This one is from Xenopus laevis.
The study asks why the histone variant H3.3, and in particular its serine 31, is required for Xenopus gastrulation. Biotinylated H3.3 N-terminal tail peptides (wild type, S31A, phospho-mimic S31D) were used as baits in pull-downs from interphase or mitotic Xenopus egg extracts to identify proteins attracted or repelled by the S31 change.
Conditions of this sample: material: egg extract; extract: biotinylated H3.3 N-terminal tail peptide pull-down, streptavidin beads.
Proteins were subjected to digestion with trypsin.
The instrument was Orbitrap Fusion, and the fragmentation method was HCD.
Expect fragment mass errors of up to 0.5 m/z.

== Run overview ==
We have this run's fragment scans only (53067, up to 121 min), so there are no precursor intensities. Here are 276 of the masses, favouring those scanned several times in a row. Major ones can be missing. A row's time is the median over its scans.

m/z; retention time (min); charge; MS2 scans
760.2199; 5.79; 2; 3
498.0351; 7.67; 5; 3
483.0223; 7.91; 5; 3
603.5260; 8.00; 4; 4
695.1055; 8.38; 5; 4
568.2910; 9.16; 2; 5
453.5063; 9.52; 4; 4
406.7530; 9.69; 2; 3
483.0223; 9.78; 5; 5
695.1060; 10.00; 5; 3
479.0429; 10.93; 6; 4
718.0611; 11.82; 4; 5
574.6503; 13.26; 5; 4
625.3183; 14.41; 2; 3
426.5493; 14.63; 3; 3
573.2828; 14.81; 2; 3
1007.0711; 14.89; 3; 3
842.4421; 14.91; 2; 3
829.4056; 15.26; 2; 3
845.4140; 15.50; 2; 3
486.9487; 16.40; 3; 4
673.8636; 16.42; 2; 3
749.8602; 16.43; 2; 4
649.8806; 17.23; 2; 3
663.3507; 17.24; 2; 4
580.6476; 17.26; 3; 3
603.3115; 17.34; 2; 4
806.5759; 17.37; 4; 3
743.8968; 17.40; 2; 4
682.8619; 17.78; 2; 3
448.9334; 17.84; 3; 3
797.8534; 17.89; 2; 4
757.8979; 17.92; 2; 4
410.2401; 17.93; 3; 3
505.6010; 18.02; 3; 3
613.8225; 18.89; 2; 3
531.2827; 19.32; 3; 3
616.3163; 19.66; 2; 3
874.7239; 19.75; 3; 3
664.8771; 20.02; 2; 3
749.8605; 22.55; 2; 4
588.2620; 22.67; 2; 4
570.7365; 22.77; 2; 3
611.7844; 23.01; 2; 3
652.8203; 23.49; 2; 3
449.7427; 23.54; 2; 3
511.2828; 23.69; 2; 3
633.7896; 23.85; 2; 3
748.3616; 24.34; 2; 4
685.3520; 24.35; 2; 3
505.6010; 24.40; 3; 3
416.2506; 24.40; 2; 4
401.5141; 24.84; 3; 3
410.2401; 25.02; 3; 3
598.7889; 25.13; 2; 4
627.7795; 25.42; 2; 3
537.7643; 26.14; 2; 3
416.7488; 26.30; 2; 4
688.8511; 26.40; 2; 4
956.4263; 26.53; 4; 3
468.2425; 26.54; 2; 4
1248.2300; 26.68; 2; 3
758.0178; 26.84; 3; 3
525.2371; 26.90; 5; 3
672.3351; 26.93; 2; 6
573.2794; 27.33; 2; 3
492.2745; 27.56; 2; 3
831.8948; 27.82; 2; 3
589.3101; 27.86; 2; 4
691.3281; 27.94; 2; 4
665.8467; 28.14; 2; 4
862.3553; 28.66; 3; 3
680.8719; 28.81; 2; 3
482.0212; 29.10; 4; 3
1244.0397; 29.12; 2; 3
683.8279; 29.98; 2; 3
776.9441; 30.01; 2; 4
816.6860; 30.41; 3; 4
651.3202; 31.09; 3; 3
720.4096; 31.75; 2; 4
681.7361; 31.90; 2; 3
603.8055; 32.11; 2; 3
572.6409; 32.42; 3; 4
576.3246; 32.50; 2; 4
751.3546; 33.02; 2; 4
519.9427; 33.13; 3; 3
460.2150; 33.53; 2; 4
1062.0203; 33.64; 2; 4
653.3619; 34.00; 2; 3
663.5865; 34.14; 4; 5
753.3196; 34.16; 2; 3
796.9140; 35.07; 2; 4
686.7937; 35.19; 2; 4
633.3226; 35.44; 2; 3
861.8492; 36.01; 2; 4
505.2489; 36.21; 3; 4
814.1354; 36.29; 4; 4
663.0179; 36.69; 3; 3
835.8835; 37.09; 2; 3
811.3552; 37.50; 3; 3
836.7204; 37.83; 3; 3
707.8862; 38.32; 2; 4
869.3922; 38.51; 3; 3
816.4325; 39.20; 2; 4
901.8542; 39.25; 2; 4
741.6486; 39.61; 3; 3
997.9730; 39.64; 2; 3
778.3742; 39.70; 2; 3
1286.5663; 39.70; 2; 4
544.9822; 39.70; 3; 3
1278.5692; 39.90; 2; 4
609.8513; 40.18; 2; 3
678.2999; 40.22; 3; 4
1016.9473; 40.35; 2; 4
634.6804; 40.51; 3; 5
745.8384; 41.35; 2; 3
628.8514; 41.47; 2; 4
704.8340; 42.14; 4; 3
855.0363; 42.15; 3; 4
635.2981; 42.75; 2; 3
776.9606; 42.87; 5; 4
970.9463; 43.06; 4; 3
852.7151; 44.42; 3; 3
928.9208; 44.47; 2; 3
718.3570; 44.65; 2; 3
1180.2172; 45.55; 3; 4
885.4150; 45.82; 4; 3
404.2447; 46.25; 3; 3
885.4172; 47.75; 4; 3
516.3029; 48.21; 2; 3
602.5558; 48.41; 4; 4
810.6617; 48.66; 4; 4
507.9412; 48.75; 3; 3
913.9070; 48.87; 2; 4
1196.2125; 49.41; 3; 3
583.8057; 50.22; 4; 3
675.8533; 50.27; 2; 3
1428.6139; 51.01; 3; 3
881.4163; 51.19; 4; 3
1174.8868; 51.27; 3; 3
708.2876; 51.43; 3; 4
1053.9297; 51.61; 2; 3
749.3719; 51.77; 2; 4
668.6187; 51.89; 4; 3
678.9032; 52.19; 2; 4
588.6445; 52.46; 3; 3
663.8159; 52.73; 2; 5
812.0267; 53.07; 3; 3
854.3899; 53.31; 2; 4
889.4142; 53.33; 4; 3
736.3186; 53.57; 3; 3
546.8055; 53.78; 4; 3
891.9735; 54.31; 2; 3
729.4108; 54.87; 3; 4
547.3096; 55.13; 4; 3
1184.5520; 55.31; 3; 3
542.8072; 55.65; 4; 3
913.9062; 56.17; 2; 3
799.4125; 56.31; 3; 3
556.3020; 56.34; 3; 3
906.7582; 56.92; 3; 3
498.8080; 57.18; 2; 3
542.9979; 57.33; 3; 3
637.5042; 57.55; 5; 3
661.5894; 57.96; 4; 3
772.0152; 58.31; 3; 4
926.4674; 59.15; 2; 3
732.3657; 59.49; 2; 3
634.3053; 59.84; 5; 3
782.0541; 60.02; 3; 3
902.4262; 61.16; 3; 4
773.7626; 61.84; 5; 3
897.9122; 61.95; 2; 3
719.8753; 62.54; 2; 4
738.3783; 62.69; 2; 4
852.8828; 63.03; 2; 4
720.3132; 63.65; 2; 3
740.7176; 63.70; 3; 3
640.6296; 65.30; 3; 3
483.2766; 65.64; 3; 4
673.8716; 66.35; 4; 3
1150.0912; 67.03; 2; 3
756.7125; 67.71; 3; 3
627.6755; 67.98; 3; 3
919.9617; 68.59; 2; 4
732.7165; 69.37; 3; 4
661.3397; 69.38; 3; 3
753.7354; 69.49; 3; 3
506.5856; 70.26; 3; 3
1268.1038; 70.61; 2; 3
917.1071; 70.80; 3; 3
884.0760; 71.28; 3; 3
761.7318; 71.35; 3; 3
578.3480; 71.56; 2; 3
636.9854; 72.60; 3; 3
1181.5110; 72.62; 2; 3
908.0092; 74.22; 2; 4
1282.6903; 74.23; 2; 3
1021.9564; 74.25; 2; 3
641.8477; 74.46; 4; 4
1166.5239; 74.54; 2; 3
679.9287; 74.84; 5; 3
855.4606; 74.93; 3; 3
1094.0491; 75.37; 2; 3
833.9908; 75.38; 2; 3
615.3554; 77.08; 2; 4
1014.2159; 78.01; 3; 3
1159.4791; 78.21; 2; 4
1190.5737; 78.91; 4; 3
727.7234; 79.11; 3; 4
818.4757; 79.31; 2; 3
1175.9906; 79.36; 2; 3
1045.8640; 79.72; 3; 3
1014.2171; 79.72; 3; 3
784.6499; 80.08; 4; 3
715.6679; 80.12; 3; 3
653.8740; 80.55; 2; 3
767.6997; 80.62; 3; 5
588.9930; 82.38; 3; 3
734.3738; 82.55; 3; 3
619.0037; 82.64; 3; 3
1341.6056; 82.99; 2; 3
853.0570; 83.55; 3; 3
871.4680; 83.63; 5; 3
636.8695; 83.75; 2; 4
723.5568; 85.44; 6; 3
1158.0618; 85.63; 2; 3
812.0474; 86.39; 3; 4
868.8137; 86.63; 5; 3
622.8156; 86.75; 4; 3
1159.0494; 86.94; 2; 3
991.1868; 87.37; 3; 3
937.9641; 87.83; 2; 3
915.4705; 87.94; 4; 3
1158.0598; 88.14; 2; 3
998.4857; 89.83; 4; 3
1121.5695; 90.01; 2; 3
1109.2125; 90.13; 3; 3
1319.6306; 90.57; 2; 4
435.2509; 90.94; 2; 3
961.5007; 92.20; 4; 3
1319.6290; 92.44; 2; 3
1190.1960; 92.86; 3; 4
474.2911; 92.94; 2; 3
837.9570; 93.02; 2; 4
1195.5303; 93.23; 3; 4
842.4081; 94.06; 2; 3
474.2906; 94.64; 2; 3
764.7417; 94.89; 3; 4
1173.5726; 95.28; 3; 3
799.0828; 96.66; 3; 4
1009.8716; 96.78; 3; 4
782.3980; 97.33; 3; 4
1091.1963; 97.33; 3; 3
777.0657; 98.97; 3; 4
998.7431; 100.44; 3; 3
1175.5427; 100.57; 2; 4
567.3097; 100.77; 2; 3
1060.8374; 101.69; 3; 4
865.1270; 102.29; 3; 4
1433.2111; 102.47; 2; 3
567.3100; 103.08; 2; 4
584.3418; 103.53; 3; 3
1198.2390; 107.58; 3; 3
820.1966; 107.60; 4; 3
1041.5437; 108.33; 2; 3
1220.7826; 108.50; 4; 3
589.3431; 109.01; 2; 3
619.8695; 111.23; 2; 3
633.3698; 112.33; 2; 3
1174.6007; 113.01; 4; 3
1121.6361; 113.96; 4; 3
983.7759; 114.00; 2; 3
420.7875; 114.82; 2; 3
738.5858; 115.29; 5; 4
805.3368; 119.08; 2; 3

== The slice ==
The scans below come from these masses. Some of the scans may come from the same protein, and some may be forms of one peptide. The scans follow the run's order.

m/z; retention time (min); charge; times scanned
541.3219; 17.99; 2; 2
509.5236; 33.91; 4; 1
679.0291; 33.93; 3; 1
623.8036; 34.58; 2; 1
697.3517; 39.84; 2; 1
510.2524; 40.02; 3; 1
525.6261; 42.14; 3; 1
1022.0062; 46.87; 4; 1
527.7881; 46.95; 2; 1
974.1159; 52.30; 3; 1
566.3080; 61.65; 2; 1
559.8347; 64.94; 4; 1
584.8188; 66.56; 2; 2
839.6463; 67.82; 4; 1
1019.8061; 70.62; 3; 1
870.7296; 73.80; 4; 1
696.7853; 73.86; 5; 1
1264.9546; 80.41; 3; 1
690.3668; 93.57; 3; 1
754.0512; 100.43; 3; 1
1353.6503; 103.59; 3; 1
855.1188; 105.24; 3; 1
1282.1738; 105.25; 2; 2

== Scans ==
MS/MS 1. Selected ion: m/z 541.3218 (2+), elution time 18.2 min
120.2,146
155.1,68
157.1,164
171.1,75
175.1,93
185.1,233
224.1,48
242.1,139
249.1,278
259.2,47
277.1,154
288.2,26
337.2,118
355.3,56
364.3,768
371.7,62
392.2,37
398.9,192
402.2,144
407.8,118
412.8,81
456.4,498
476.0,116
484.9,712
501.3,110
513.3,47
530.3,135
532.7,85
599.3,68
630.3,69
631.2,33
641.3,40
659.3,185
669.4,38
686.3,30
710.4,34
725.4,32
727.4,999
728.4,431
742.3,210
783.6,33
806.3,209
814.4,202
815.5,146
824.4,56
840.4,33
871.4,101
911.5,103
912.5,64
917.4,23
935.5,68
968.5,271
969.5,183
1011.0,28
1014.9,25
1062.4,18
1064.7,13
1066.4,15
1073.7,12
Sequences that fit:
1. AVALDLPGLGR (98%)
Ions assigned: 157.1 y1-H2O | 171.1 b2 | 175.1 y1 | 224.1 b3-H2O | 242.1 b3 | 337.2 b4-H2O | 355.3 b4 | 364.3 y7^2 | 402.2 y4 | 456.4 y9^2 | 710.4 y7-NH3 | 727.4 y7 | 728.4 y7+i | 840.4 y8 | 911.5 y9 | 912.5 y9+i

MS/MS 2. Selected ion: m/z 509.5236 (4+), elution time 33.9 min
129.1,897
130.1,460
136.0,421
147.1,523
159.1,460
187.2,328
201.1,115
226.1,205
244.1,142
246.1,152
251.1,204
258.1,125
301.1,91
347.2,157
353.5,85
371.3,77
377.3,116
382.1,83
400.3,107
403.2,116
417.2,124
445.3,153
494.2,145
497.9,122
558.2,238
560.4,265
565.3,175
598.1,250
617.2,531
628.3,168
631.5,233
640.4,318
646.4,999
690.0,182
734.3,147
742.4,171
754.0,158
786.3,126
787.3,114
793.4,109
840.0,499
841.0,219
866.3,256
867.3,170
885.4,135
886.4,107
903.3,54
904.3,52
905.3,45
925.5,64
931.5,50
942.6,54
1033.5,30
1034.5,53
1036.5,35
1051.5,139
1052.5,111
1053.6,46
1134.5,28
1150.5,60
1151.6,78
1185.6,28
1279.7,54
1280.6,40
Sequences that fit:
1. VSGLGDKVEVGKDQEFTVK (99%)
Ions assigned: 129.1 y1-H2O | 147.1 y1 | 159.1 a2 | 187.2 b2 | 226.1 b3-H2O | 244.1 b3 | 246.1 y2 | 347.2 y3 | 494.2 y4 | 497.9 y8^2 | 560.4 y15^3 | 617.2 y17^3 | 631.5 y11-H2O^2 | 640.4 y11^2 | 646.4 y18^3 | 690.0 y12^2 | 734.3 y6-NH3 | 754.0 y13^2 | 840.0 y15^2 | 866.3 y7 | 867.3 y7+i | 885.4 b9 | 925.5 y17^2 | 1033.5 y9-H2O | 1034.5 y9-NH3 | 1051.5 y9 | 1052.5 y9+i | 1150.5 y10 | 1151.6 b12-H2O | 1279.7 y11 | 1280.6 y11+i

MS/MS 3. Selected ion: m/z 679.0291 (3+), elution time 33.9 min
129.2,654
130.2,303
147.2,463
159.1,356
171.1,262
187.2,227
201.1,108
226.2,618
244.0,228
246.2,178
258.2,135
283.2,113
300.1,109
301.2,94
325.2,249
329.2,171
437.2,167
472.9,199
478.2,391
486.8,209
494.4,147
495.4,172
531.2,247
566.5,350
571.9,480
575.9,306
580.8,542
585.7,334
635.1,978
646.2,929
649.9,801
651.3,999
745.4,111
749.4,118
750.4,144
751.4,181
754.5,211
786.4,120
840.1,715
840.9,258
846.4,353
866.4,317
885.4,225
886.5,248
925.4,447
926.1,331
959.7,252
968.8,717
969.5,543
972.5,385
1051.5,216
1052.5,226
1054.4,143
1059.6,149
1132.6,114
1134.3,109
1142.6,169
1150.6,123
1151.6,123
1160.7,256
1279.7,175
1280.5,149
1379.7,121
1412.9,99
The same neutral mass as scan 2, in a different charge state and at about the same time. Recurring here: that scan's y4, y7, y9, y10, y11, y15^2, y17^2 and y18^3.
Sequences that fit:
1. VSGLGDKVEVGKDQEFTVK (99%)
Ions assigned: 129.2 y1-H2O | 147.2 y1 | 159.1 a2 | 187.2 b2 | 226.2 b3-H2O | 244.0 b3 | 246.2 y2 | 494.4 y4 | 575.9 y10^2 | 585.7 b12^2 | 646.2 y18^3 | 751.4 y6 | 840.1 y15^2 | 866.4 y7 | 885.4 b9 | 886.5 b17-H2O^2 | 925.4 y17^2 | 959.7 y18-H2O^2 | 968.8 y18^2 | 1051.5 y9 | 1132.6 y10-H2O | 1150.6 y10 | 1151.6 b12-H2O | 1279.7 y11 | 1280.5 y11+i | 1412.9 b14

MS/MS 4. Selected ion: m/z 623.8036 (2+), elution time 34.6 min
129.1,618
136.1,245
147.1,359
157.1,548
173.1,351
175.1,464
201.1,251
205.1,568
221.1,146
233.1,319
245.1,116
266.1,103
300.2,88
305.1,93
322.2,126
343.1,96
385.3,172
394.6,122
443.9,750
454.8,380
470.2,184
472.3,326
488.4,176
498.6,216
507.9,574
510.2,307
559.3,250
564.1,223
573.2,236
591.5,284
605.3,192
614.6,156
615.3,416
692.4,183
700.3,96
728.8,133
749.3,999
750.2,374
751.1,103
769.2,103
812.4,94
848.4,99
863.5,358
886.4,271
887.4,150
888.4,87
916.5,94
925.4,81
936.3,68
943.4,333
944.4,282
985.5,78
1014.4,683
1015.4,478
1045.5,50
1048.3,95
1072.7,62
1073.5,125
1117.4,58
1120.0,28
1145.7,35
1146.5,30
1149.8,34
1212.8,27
Sequences that fit:
1. TMAGHGEQLFR (99%)
Ions assigned: 157.1 y1-H2O | 175.1 y1 | 205.1 a2 | 233.1 b2 | 305.1 y2-NH3 | 322.2 y2 | 343.1 b4-H2O | 443.9 y7^2 | 472.3 y8^2 | 507.9 y9^2 | 573.2 y10^2 | 614.6 parent-H2O^2 | 692.4 y5 | 749.3 y6 | 750.2 y6+i | 812.4 b8 | 886.4 y7 | 887.4 y7+i | 925.4 b9 | 943.4 y8 | 1014.4 y9 | 1015.4 y9+i

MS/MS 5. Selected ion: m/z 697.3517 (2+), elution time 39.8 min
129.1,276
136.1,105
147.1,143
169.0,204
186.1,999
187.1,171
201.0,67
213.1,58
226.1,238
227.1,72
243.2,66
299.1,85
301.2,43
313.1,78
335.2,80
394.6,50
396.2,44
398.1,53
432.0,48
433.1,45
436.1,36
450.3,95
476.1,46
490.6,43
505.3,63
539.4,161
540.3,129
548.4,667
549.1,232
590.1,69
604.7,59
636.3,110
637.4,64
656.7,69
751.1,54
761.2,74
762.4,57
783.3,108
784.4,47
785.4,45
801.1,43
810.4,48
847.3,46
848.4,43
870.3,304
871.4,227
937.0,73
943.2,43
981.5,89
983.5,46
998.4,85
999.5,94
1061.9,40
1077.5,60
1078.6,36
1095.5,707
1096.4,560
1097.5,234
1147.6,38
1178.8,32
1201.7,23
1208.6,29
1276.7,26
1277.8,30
Sequences that fit:
1. ANIPQSFSVDTSK (99%)
Ions assigned: 129.1 y1-H2O | 147.1 y1 | 169.0 b2-NH3 | 186.1 b2 | 299.1 b3 | 335.2 y3 | 396.2 b4 | 450.3 y4 | 539.4 y10-H2O^2 | 548.4 y10^2 | 604.7 y11^2 | 636.3 y6 | 783.3 y7 | 784.4 y7+i | 870.3 y8 | 981.5 y9-NH3 | 998.4 y9 | 1077.5 y10-H2O | 1095.5 y10 | 1096.4 y10+i | 1208.6 y11

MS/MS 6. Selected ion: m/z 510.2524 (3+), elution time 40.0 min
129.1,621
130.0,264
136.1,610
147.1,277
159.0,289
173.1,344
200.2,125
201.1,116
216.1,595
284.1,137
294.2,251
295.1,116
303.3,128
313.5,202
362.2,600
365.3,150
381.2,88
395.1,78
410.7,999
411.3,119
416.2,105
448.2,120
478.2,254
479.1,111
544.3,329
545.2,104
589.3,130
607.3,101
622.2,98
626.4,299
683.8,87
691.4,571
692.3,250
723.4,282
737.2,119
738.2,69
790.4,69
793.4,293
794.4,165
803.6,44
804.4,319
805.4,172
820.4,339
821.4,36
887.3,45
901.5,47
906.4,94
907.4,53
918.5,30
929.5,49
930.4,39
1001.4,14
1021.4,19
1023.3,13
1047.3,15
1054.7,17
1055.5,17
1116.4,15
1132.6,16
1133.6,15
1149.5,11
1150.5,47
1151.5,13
Sequences that fit:
1. YSKENDWQLAFK (99%)
Ions assigned: 129.1 y1-H2O | 136.1 immonium Y | 147.1 y1 | 159.0 immonium W | 294.2 y2 | 362.2 b3-NH3 | 365.3 y3 | 478.2 y4 | 479.1 y4+i | 589.3 y5-NH3 | 622.2 b5 | 737.2 b6 | 738.2 b6+i | 1021.4 y8 | 1150.5 y9 | 1151.5 y9+i

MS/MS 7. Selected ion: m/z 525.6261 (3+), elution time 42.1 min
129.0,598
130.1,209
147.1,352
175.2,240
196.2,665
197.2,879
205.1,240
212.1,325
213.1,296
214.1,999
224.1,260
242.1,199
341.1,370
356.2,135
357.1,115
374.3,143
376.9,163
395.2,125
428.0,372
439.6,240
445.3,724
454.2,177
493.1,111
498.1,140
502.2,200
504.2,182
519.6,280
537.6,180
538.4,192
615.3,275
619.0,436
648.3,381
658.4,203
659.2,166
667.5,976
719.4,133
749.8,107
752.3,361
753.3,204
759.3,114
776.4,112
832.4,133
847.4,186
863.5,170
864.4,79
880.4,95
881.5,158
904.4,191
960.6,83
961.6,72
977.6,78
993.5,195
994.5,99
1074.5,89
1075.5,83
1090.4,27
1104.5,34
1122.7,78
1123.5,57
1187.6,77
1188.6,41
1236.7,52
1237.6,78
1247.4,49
Sequences that fit:
1. QLPNELQHLQNLK (99%)
Ions assigned: 129.0 y1-H2O | 147.1 y1 | 214.1 a2 | 224.1 b2-H2O | 242.1 b2 | 356.2 y3-H2O | 376.9 y6^2 | 445.3 y11^3 | 502.2 y4 | 519.6 parent-H2O^3 | 537.6 b9^2 | 615.3 y5 | 619.0 y10^2 | 658.4 b11^2 or y11-H2O^2 | 667.5 y11^2 | 752.3 y6 | 753.3 y6+i | 880.4 y7 | 993.5 y8 | 994.5 y8+i | 1104.5 y9-H2O | 1122.7 y9 | 1123.5 y9+i | 1236.7 y10

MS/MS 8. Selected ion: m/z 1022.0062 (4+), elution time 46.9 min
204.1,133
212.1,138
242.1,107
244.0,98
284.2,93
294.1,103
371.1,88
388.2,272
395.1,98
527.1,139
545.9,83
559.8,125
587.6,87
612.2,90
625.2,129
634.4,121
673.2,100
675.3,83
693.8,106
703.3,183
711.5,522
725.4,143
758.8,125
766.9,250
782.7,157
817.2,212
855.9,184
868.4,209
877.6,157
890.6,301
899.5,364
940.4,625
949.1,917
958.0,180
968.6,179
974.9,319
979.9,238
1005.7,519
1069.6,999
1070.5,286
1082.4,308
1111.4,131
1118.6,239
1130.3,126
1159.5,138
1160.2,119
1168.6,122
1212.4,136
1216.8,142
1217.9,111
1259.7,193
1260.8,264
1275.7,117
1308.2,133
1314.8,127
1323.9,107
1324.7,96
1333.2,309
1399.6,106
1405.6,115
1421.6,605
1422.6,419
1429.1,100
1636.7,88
Sequences that fit:
1. SSAHEIKDLHDNFTDSVLQPTISQPNQNSVAVSHPSGK (99%)
Ions assigned: 204.1 y2 | 371.1 y4-NH3 | 388.2 y4 | 559.8 b10^2 | 612.2 y6 | 625.2 b6 | 711.5 y7 or y14^2 | 817.2 b22^3 | 855.9 b15^2 | 868.4 b8 | 899.5 b16^2 | 949.1 b17^2 | 968.6 y10 | 974.9 y19^2 | 1005.7 b18^2 | 1069.6 b19^2 | 1082.4 y11 | 1118.6 b10 | 1159.5 b21-H2O^2 | 1168.6 b21^2 | 1259.7 b23-H2O^2 or b35-H2O^3 | 1421.6 y14 | 1422.6 y14+i | 1636.7 y16

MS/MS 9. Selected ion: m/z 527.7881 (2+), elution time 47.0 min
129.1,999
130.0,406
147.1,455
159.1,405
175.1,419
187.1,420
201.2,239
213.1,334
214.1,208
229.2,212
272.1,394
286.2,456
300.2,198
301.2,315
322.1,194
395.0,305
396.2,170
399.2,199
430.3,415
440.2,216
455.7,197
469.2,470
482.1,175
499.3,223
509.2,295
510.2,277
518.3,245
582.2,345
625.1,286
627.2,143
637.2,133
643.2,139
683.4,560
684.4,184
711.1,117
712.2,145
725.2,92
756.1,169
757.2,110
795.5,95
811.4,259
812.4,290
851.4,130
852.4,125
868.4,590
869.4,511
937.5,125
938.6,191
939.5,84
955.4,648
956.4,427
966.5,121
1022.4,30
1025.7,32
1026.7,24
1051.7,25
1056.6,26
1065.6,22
Sequences that fit:
1. VSGQTLFFR (99%)
Ions assigned: 159.1 a2 | 175.1 y1 | 187.1 b2 | 322.1 y2 | 469.2 y3 | 582.2 y4 | 683.4 y5 | 684.4 y5+i | 811.4 y6 | 851.4 y7-NH3 | 868.4 y7 | 937.5 y8-H2O | 955.4 y8 | 956.4 y8+i

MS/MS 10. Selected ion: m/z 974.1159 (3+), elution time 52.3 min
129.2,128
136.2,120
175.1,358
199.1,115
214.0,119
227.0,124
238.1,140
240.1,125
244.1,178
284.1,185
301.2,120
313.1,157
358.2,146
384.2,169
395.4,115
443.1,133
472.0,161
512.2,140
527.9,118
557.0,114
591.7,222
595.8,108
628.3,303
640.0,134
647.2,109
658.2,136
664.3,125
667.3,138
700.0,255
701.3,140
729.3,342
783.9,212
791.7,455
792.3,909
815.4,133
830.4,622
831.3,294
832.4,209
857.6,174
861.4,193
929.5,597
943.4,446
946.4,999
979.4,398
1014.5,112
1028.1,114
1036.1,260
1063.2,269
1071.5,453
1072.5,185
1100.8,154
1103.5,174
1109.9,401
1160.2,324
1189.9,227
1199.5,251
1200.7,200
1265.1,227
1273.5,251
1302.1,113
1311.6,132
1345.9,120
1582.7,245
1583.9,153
Sequences that fit:
1. SGSSGPETFNVGSMPSAQQQLTTGQMHR (99%)
Ions assigned: 175.1 y1 | 214.0 b3-H2O | 301.2 b4-H2O | 358.2 b5-H2O | 443.1 y3 | 628.3 y5 | 664.3 y11^2 | 700.0 y12^2 | 729.3 y6 | 792.3 y14^2 | 830.4 y7 | 831.3 y7+i | 857.6 y15^2 | 861.4 b18^2 | 929.5 y17^2 | 943.4 y8 | 946.4 b10-H2O | 979.4 y18^2 | 1036.1 y19^2 | 1071.5 y9 | 1072.5 y9+i | 1103.5 b12-NH3 | 1109.9 y20^2 | 1160.2 y21^2 | 1199.5 y10 | 1273.5 y23^2 | 1582.7 y14 | 1583.9 y14+i

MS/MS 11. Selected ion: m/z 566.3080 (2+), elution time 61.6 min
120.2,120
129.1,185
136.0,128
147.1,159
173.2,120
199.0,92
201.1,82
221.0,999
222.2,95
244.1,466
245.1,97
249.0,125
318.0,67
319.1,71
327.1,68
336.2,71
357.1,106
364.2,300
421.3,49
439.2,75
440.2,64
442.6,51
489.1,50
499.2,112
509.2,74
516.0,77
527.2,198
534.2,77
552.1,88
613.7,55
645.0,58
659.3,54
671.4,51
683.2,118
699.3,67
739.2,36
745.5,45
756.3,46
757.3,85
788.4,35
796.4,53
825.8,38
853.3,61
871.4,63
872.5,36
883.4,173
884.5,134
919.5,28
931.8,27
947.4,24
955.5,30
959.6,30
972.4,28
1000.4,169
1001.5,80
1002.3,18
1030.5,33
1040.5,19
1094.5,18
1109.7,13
Sequences that fit:
1. TFSIYYIPK (99%)
Ions assigned: 120.2 immonium F | 129.1 y1-H2O | 136.0 immonium Y | 147.1 y1 | 221.0 a2 | 244.1 y2 | 249.0 b2 | 318.0 b3-H2O | 319.1 b3-NH3 | 336.2 b3 | 357.1 y3 | 421.3 a4 | 683.2 y5 | 757.3 b6-H2O | 796.4 y6 | 871.4 b7-NH3 | 872.5 b7-NH3+i | 883.4 y7 | 1030.5 y8

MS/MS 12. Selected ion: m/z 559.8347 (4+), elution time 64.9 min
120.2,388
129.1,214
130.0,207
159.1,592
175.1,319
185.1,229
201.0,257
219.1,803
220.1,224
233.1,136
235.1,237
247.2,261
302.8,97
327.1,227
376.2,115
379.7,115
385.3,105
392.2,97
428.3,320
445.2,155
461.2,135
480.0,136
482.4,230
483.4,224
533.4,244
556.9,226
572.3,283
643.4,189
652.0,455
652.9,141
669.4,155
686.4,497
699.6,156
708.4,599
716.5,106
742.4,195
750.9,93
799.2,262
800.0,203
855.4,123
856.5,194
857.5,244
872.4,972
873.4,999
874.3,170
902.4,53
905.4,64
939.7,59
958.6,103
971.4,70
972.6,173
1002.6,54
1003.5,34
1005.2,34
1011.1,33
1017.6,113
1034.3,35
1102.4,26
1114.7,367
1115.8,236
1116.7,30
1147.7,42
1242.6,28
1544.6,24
Sequences that fit:
1. EALPSAAPGISKPPVLLLHGIR (99%)
Ions assigned: 175.1 y1 | 201.0 b2 | 327.1 y3-H2O | 482.4 y4 | 556.9 y16^3 | 699.6 b15-H2O^2 | 708.4 y6 | 750.9 y14^2 | 799.2 y15^2 | 1017.6 y9 | 1114.7 y10 | 1115.8 y10+i | 1242.6 y11

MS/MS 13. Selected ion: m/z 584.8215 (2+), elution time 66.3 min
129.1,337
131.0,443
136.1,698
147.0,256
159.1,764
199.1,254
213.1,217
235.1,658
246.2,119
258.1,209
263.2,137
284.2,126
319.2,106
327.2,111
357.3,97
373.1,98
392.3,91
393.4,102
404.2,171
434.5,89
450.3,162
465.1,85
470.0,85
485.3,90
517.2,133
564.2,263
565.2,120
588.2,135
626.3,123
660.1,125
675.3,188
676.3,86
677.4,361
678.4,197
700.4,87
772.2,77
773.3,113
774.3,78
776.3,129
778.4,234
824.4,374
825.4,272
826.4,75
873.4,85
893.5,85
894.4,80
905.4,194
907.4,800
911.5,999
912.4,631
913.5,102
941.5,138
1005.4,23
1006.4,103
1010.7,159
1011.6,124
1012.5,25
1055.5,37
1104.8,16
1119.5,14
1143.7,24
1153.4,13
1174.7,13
Sequences that fit:
1. SAVSFINGFVK (99%)
Ions assigned: 129.1 y1-H2O | 131.0 a2 | 147.0 y1 | 159.1 b2 | 246.2 y2 | 258.1 b3 | 327.2 b4-H2O | 393.4 y3 | 450.3 y4 | 564.2 y5 | 565.2 y5+i | 677.4 y6 | 678.4 y6+i | 776.3 b8 | 824.4 y7 | 893.5 y8-H2O | 905.4 b9-H2O | 911.5 y8 | 912.4 y8+i | 1005.4 b10-NH3 | 1010.7 y9 | 1011.6 y9+i

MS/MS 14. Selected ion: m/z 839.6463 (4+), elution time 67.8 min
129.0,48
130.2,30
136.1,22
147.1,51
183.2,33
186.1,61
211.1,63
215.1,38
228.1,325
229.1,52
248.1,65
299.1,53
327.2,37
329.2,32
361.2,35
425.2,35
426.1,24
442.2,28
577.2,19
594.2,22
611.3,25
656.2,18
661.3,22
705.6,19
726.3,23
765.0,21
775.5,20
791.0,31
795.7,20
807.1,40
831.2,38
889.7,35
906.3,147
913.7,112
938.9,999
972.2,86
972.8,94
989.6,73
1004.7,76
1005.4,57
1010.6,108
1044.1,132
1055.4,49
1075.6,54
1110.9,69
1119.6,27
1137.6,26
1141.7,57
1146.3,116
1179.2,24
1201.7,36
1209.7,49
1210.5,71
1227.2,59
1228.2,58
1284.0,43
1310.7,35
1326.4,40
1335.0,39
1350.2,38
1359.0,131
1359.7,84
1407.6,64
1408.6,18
Sequences that fit:
1. INVDTPPEAHQNVDFGGSDRWWEQTDLTK (99%)
Ions assigned: 129.0 y1-H2O | 147.1 y1 | 211.1 b2-NH3 | 228.1 b2 | 248.1 y2 | 299.1 a3 | 327.2 b3 | 361.2 y3 | 425.2 b4-NH3 | 442.2 b4 | 577.2 y5 | 906.3 y23^3 | 913.7 y15^2 | 938.9 y24^3 | 972.2 y25^3 | 1010.6 y26^3 | 1141.7 y19^2 | 1359.0 y23^2

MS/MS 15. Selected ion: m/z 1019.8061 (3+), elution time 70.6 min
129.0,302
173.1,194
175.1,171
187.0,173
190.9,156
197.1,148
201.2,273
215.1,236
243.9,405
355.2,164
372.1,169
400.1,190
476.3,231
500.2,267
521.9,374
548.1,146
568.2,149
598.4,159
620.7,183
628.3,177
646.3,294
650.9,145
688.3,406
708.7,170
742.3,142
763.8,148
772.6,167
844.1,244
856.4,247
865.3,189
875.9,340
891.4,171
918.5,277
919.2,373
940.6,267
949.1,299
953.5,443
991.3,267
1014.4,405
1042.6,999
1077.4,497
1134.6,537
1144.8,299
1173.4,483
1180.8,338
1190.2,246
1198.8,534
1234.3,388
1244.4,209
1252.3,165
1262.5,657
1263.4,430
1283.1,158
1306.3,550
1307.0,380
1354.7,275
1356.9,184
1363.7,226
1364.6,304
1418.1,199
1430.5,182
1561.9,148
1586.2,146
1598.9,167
Sequences that fit:
1. LSMDSGAENGFLHFYQSMPEKPDTTVR (99%)
Ions assigned: 173.1 a2 | 175.1 y1 | 201.2 b2 | 476.3 y4 | 521.9 y9^2 | 688.3 y6 | 918.5 y15^2 | 953.5 y25^3 | 1042.6 y9 | 1077.4 y18^2 | 1173.4 y10 | 1198.8 y20^2 | 1234.3 y21^2 or b22^2 | 1262.5 y22^2 | 1306.3 y23^2 | 1354.7 y24-H2O^2 | 1363.7 y24^2

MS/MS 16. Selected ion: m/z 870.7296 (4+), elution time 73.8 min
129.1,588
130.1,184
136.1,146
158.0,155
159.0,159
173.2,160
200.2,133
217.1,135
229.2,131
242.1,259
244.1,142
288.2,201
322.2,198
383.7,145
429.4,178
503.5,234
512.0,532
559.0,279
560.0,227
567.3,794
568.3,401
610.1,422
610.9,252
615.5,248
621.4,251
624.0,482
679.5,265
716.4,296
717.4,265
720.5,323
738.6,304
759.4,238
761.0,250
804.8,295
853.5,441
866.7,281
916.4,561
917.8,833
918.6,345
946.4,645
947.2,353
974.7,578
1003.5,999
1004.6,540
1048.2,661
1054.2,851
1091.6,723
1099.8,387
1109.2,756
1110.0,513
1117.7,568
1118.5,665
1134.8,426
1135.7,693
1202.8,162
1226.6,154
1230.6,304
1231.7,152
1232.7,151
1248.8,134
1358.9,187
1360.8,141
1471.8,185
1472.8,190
Sequences that fit:
1. LKELHVGNNQIQTLGPEHLQNLSSLSVLELR (99%)
Ions assigned: 158.0 y1-NH3 | 242.1 b2 | 288.2 y2 | 503.5 b9^2 | 559.0 y10^2 | 567.3 b10^2 | 621.4 b5 | 624.0 b11^2 | 716.4 y6 | 720.5 b6 | 738.6 b13^2 | 759.4 b7-H2O | 916.4 y8 | 917.8 y16^2 | 946.4 y17^2 | 1003.5 y9 | 1004.6 y9+i | 1117.7 y20^2 | 1230.6 y11 | 1231.7 y11+i | 1358.9 y12 | 1471.8 y13 | 1472.8 y13+i

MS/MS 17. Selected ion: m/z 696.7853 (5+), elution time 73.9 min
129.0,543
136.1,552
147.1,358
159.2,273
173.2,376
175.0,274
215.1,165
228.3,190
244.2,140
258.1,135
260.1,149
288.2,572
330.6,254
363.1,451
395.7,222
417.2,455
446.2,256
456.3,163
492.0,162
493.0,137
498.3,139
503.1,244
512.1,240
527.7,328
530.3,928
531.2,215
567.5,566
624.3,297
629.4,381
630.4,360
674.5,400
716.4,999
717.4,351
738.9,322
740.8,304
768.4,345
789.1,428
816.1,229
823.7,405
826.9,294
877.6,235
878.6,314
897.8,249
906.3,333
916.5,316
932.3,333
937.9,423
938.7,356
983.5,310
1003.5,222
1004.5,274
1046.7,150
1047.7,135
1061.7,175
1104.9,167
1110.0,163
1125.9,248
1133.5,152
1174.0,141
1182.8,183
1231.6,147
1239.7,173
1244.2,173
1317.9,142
The same neutral mass as scan 16, at another charge and at about the same time. The peaks in common include that scan's b10^2, y2, y6, y8 and y9.
Sequences that fit:
1. LKELHVGNNQIQTLGPEHLQNLSSLSVLELR (98%)
Ions assigned: 175.0 y1 | 288.2 y2 | 417.2 y3 | 446.2 b8^2 | 456.3 a4 | 530.3 y4 | 531.2 y4+i | 567.5 b10^2 | 629.4 y5 | 716.4 y6 | 717.4 y6+i | 789.1 b21^3 | 823.7 b15^2 | 916.5 y8 | 1003.5 y9 | 1061.7 b19^2 | 1125.9 b20^2 | 1133.5 b10 | 1182.8 b21^2

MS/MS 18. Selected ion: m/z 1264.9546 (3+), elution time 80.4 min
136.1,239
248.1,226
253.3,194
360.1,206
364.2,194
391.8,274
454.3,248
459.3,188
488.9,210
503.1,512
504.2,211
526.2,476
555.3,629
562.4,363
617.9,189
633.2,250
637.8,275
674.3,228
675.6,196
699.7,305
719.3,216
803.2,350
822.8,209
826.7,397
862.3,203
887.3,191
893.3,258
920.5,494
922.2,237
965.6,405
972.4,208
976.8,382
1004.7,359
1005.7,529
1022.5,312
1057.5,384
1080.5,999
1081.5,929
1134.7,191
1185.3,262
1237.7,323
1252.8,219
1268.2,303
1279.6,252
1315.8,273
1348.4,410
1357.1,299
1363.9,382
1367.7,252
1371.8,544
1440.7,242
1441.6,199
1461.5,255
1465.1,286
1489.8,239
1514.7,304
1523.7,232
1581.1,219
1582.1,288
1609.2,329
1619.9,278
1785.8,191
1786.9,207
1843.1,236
Sequences that fit:
1. IRVGEPGQAGDPGMVSAYGAGLEGGTTGNAAEFIVNTTK (90%)
Ions assigned: 136.1 immonium Y | 248.1 y2 | 253.3 b2-NH3 | 555.3 b5 | 562.4 y5 | 617.9 b13^2 | 675.6 y6 | 922.2 b19^2 | 965.6 b10 | 1004.7 y21^2 | 1022.5 y9 | 1080.5 b11 | 1357.1 y28^2 | 1523.7 y15 | 1619.9 y34^2 | 1785.8 b18 | 1786.9 b18+i

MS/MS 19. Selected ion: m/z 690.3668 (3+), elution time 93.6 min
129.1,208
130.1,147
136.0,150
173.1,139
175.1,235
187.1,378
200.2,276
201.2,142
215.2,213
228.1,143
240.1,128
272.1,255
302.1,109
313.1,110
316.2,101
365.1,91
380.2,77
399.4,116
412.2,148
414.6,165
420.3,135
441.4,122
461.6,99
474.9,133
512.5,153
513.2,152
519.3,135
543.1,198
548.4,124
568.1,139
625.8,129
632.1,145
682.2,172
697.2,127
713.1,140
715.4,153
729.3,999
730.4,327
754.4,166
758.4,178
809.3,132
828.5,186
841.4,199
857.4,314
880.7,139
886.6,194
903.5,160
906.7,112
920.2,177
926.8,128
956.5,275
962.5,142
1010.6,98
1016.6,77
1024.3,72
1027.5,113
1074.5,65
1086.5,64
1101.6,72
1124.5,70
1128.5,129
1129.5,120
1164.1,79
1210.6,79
Sequences that fit:
1. TLAGAVSDLLTAVQPSSGEPR (99%)
Ions assigned: 175.1 y1 | 187.1 a2 | 215.2 b2 | 272.1 y2 | 365.1 y7^2 | 548.4 b12-H2O^2 | 715.4 b8 | 729.3 y7 | 730.4 y7+i | 828.5 b9 or y16^2 | 857.4 y8 | 956.5 y9 | 1027.5 y10 | 1128.5 y11

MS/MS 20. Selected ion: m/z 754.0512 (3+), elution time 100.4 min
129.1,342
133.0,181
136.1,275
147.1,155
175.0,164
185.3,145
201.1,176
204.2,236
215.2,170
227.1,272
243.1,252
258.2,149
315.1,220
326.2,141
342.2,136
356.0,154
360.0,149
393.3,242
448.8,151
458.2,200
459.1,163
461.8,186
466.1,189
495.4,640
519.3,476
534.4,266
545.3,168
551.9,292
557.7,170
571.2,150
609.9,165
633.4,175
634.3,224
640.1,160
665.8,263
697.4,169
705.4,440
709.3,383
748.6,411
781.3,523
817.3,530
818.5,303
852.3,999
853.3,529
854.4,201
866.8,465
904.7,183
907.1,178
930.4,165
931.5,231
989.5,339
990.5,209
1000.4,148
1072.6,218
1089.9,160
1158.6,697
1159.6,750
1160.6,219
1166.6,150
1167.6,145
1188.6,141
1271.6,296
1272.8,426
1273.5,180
Sequences that fit:
1. SRVDLMDILDLHAFDSLSGR (99%)
Ions assigned: 175.0 y1 | 227.1 b2-NH3 | 315.1 a3 | 326.2 b3-NH3 | 458.2 b4 | 495.4 y9^2 | 519.3 y5 | 551.9 y10^2 | 634.3 y6 | 640.1 y17^3 | 665.8 y12^2 | 781.3 y7 | 817.3 b7 | 818.5 b7+i | 852.3 y8 | 853.3 y8+i | 930.4 b8 | 989.5 y9 | 990.5 y9+i | 1158.6 b10 | 1271.6 b11

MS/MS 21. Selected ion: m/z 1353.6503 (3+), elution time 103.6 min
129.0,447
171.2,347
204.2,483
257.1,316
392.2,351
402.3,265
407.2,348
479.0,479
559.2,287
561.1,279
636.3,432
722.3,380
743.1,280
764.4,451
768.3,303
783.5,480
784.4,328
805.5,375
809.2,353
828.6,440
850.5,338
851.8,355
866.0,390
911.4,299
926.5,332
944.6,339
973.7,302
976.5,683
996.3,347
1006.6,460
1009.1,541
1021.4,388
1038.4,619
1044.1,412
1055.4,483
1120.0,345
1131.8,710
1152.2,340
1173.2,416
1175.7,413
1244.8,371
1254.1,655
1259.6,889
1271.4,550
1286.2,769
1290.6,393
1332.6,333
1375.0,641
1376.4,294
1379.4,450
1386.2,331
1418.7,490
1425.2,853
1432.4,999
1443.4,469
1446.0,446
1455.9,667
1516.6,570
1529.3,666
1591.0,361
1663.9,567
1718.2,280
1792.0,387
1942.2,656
Sequences that fit: no reliable match

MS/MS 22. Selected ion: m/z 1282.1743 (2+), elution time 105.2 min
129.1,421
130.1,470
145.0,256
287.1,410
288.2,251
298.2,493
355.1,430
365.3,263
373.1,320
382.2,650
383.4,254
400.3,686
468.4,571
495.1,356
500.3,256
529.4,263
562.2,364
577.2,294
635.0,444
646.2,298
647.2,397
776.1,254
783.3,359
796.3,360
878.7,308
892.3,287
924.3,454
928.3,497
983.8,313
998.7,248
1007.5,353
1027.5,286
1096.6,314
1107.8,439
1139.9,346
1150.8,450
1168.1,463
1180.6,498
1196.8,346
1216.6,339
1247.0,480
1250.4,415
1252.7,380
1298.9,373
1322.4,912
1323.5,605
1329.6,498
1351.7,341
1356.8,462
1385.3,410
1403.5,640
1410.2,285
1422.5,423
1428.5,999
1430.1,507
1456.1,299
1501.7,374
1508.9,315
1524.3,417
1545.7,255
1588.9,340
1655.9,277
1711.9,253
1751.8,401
Sequences that fit:
1. QASLIPEAVFNAAASSPITTVNFSK (90%)
Ions assigned: 129.1 y1-H2O | 287.1 b3 | 382.2 b4-H2O | 400.3 b4 | 495.1 y4 | 796.3 y7 | 892.3 b9-NH3 or y8-NH3 | 1180.6 y11

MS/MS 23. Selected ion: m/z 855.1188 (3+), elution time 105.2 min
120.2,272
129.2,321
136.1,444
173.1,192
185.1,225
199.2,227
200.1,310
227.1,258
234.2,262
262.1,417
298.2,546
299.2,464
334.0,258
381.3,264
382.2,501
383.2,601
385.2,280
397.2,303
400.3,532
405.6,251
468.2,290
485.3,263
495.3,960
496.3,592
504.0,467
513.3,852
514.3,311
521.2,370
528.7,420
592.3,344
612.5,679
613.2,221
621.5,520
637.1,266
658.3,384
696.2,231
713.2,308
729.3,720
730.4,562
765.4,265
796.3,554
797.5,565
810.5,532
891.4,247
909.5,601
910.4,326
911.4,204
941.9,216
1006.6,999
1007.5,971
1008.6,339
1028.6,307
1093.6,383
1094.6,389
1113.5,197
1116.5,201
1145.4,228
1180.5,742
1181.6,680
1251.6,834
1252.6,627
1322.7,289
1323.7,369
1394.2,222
Same neutral mass as scan 22, in a different charge state and at about the same time. Shared peaks include that scan's b4, y4, y7 and y11.
Sequences that fit:
1. QASLIPEAVFNAAASSPITTVNFSK (99%)
Ions assigned: 120.2 immonium F | 129.2 y1-H2O | 200.1 b2 | 234.2 y2 | 381.3 y3 | 382.2 b4-H2O | 383.2 b4-NH3 | 400.3 b4 | 485.3 a5 | 495.3 y4 | 504.0 y9^2 | 513.3 b5 | 514.3 b5+i | 612.5 b12-H2O^2 | 621.5 b12^2 | 796.3 y7 | 810.5 b8 | 891.4 b9-H2O or y8-H2O | 909.5 y8 or b9 | 1006.6 y9 | 1093.6 y10 | 1180.5 y11 | 1181.6 y11+i | 1251.6 y12 | 1252.6 y12+i | 1322.7 y13

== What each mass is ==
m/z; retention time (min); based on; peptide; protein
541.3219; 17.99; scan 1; AVALDLPGLGR; abhd14b.L
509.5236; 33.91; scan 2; VSGLGDKVEVGKDQEFTVK; Filamin-A isoform X1 (A0A8J1LP05)
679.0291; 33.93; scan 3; VSGLGDKVEVGKDQEFTVK; Filamin-A isoform X1 (A0A8J1LP05)
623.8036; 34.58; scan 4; TMAGHGEQLFR; birc7-a
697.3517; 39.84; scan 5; ANIPQSFSVDTSK; a variant or close relative of Filamin-A isoform X1 (A0A8J1LP05)
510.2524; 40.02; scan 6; YSKENDWQLAFK; msh2.L
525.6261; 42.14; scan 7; QLPNELQHLQNLK; lrrc40
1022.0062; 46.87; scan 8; SSAHEIKDLHDNFTDSVLQPTISQPNQNSVAVSHPSGK; a variant or close relative of picalml.L
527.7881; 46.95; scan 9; VSGQTLFFR; abhd14b.L
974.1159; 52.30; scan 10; SGSSGPETFNVGSMPSAQQQLTTGQMHR; Talin-2 isoform X1 (A0A8J1MMB4)
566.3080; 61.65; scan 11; TFSIYYIPK; Filamin-A isoform X1 (A0A8J1LP05)
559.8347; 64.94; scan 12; EALPSAAPGISKPPVLLLHGIR; abhd14b.L
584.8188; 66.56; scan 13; SAVSFINGFVK; CobW C-terminal domain-containing protein (A0A974E0K7)
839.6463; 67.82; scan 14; INVDTPPEAHQNVDFGGSDRWWEQTDLTK; lrrc40
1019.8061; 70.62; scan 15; LSMDSGAENGFLHFYQSMPEKPDTTVR; msh2.L
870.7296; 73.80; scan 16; LKELHVGNNQIQTLGPEHLQNLSSLSVLELR; lrrc40
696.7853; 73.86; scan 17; LKELHVGNNQIQTLGPEHLQNLSSLSVLELR; lrrc40
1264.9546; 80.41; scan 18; IRVGEPGQAGDPGMVSAYGAGLEGGTTGNAAEFIVNTTK; a variant or close relative of Filamin-A isoform X1 (A0A8J1LP05)
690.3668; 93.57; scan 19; TLAGAVSDLLTAVQPSSGEPR; Talin-2 isoform X1 (A0A8J1MMB4)
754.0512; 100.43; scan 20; SRVDLMDILDLHAFDSLSGR; CobW C-terminal domain-containing protein (A0A974E0K7)
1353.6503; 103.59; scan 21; unknown; -
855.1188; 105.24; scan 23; QASLIPEAVFNAAASSPITTVNFSK; lrrc40
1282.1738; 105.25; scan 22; QASLIPEAVFNAAASSPITTVNFSK; lrrc40

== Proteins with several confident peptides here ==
- Scans 1, 9 and 12: 3 peptides of Putative protein-lysine deacylase ABHD14B (abhd14b.L, Q6PH88). These scans cover residues 13-43 and 65-75 of its 212 residues.
- Scans 2, 3, 5, 11 and 18: 4 peptides of Filamin-A isoform X1 (LOC108699999, A0A8J1LP05) or of its close relatives.
- Scans 6 and 15: 2 peptides of DNA mismatch repair protein (msh2.L, A0A1L8G6D6). These scans cover residues 9-35 and 110-121 of its 932 residues.
- Scans 7, 14, 16, 17, 22 and 23: 4 peptides of Leucine-rich repeat-containing protein 40 (lrrc40, Q6GPJ5). These scans cover residues 58-86, 142-154, 267-297 and 413-437 of its 605 residues.
- Scans 10 and 19: 2 peptides of Talin-2 isoform X1 (LOC108711290, A0A8J1MMB4). These scans cover residues 459-486 and 618-638 of its 2567 residues.
- Scans 13 and 20: 2 peptides of CobW C-terminal domain-containing protein (XELAEV_18006854mg, A0A974E0K7). These scans cover residues 203-213 and 220-239 of its 364 residues.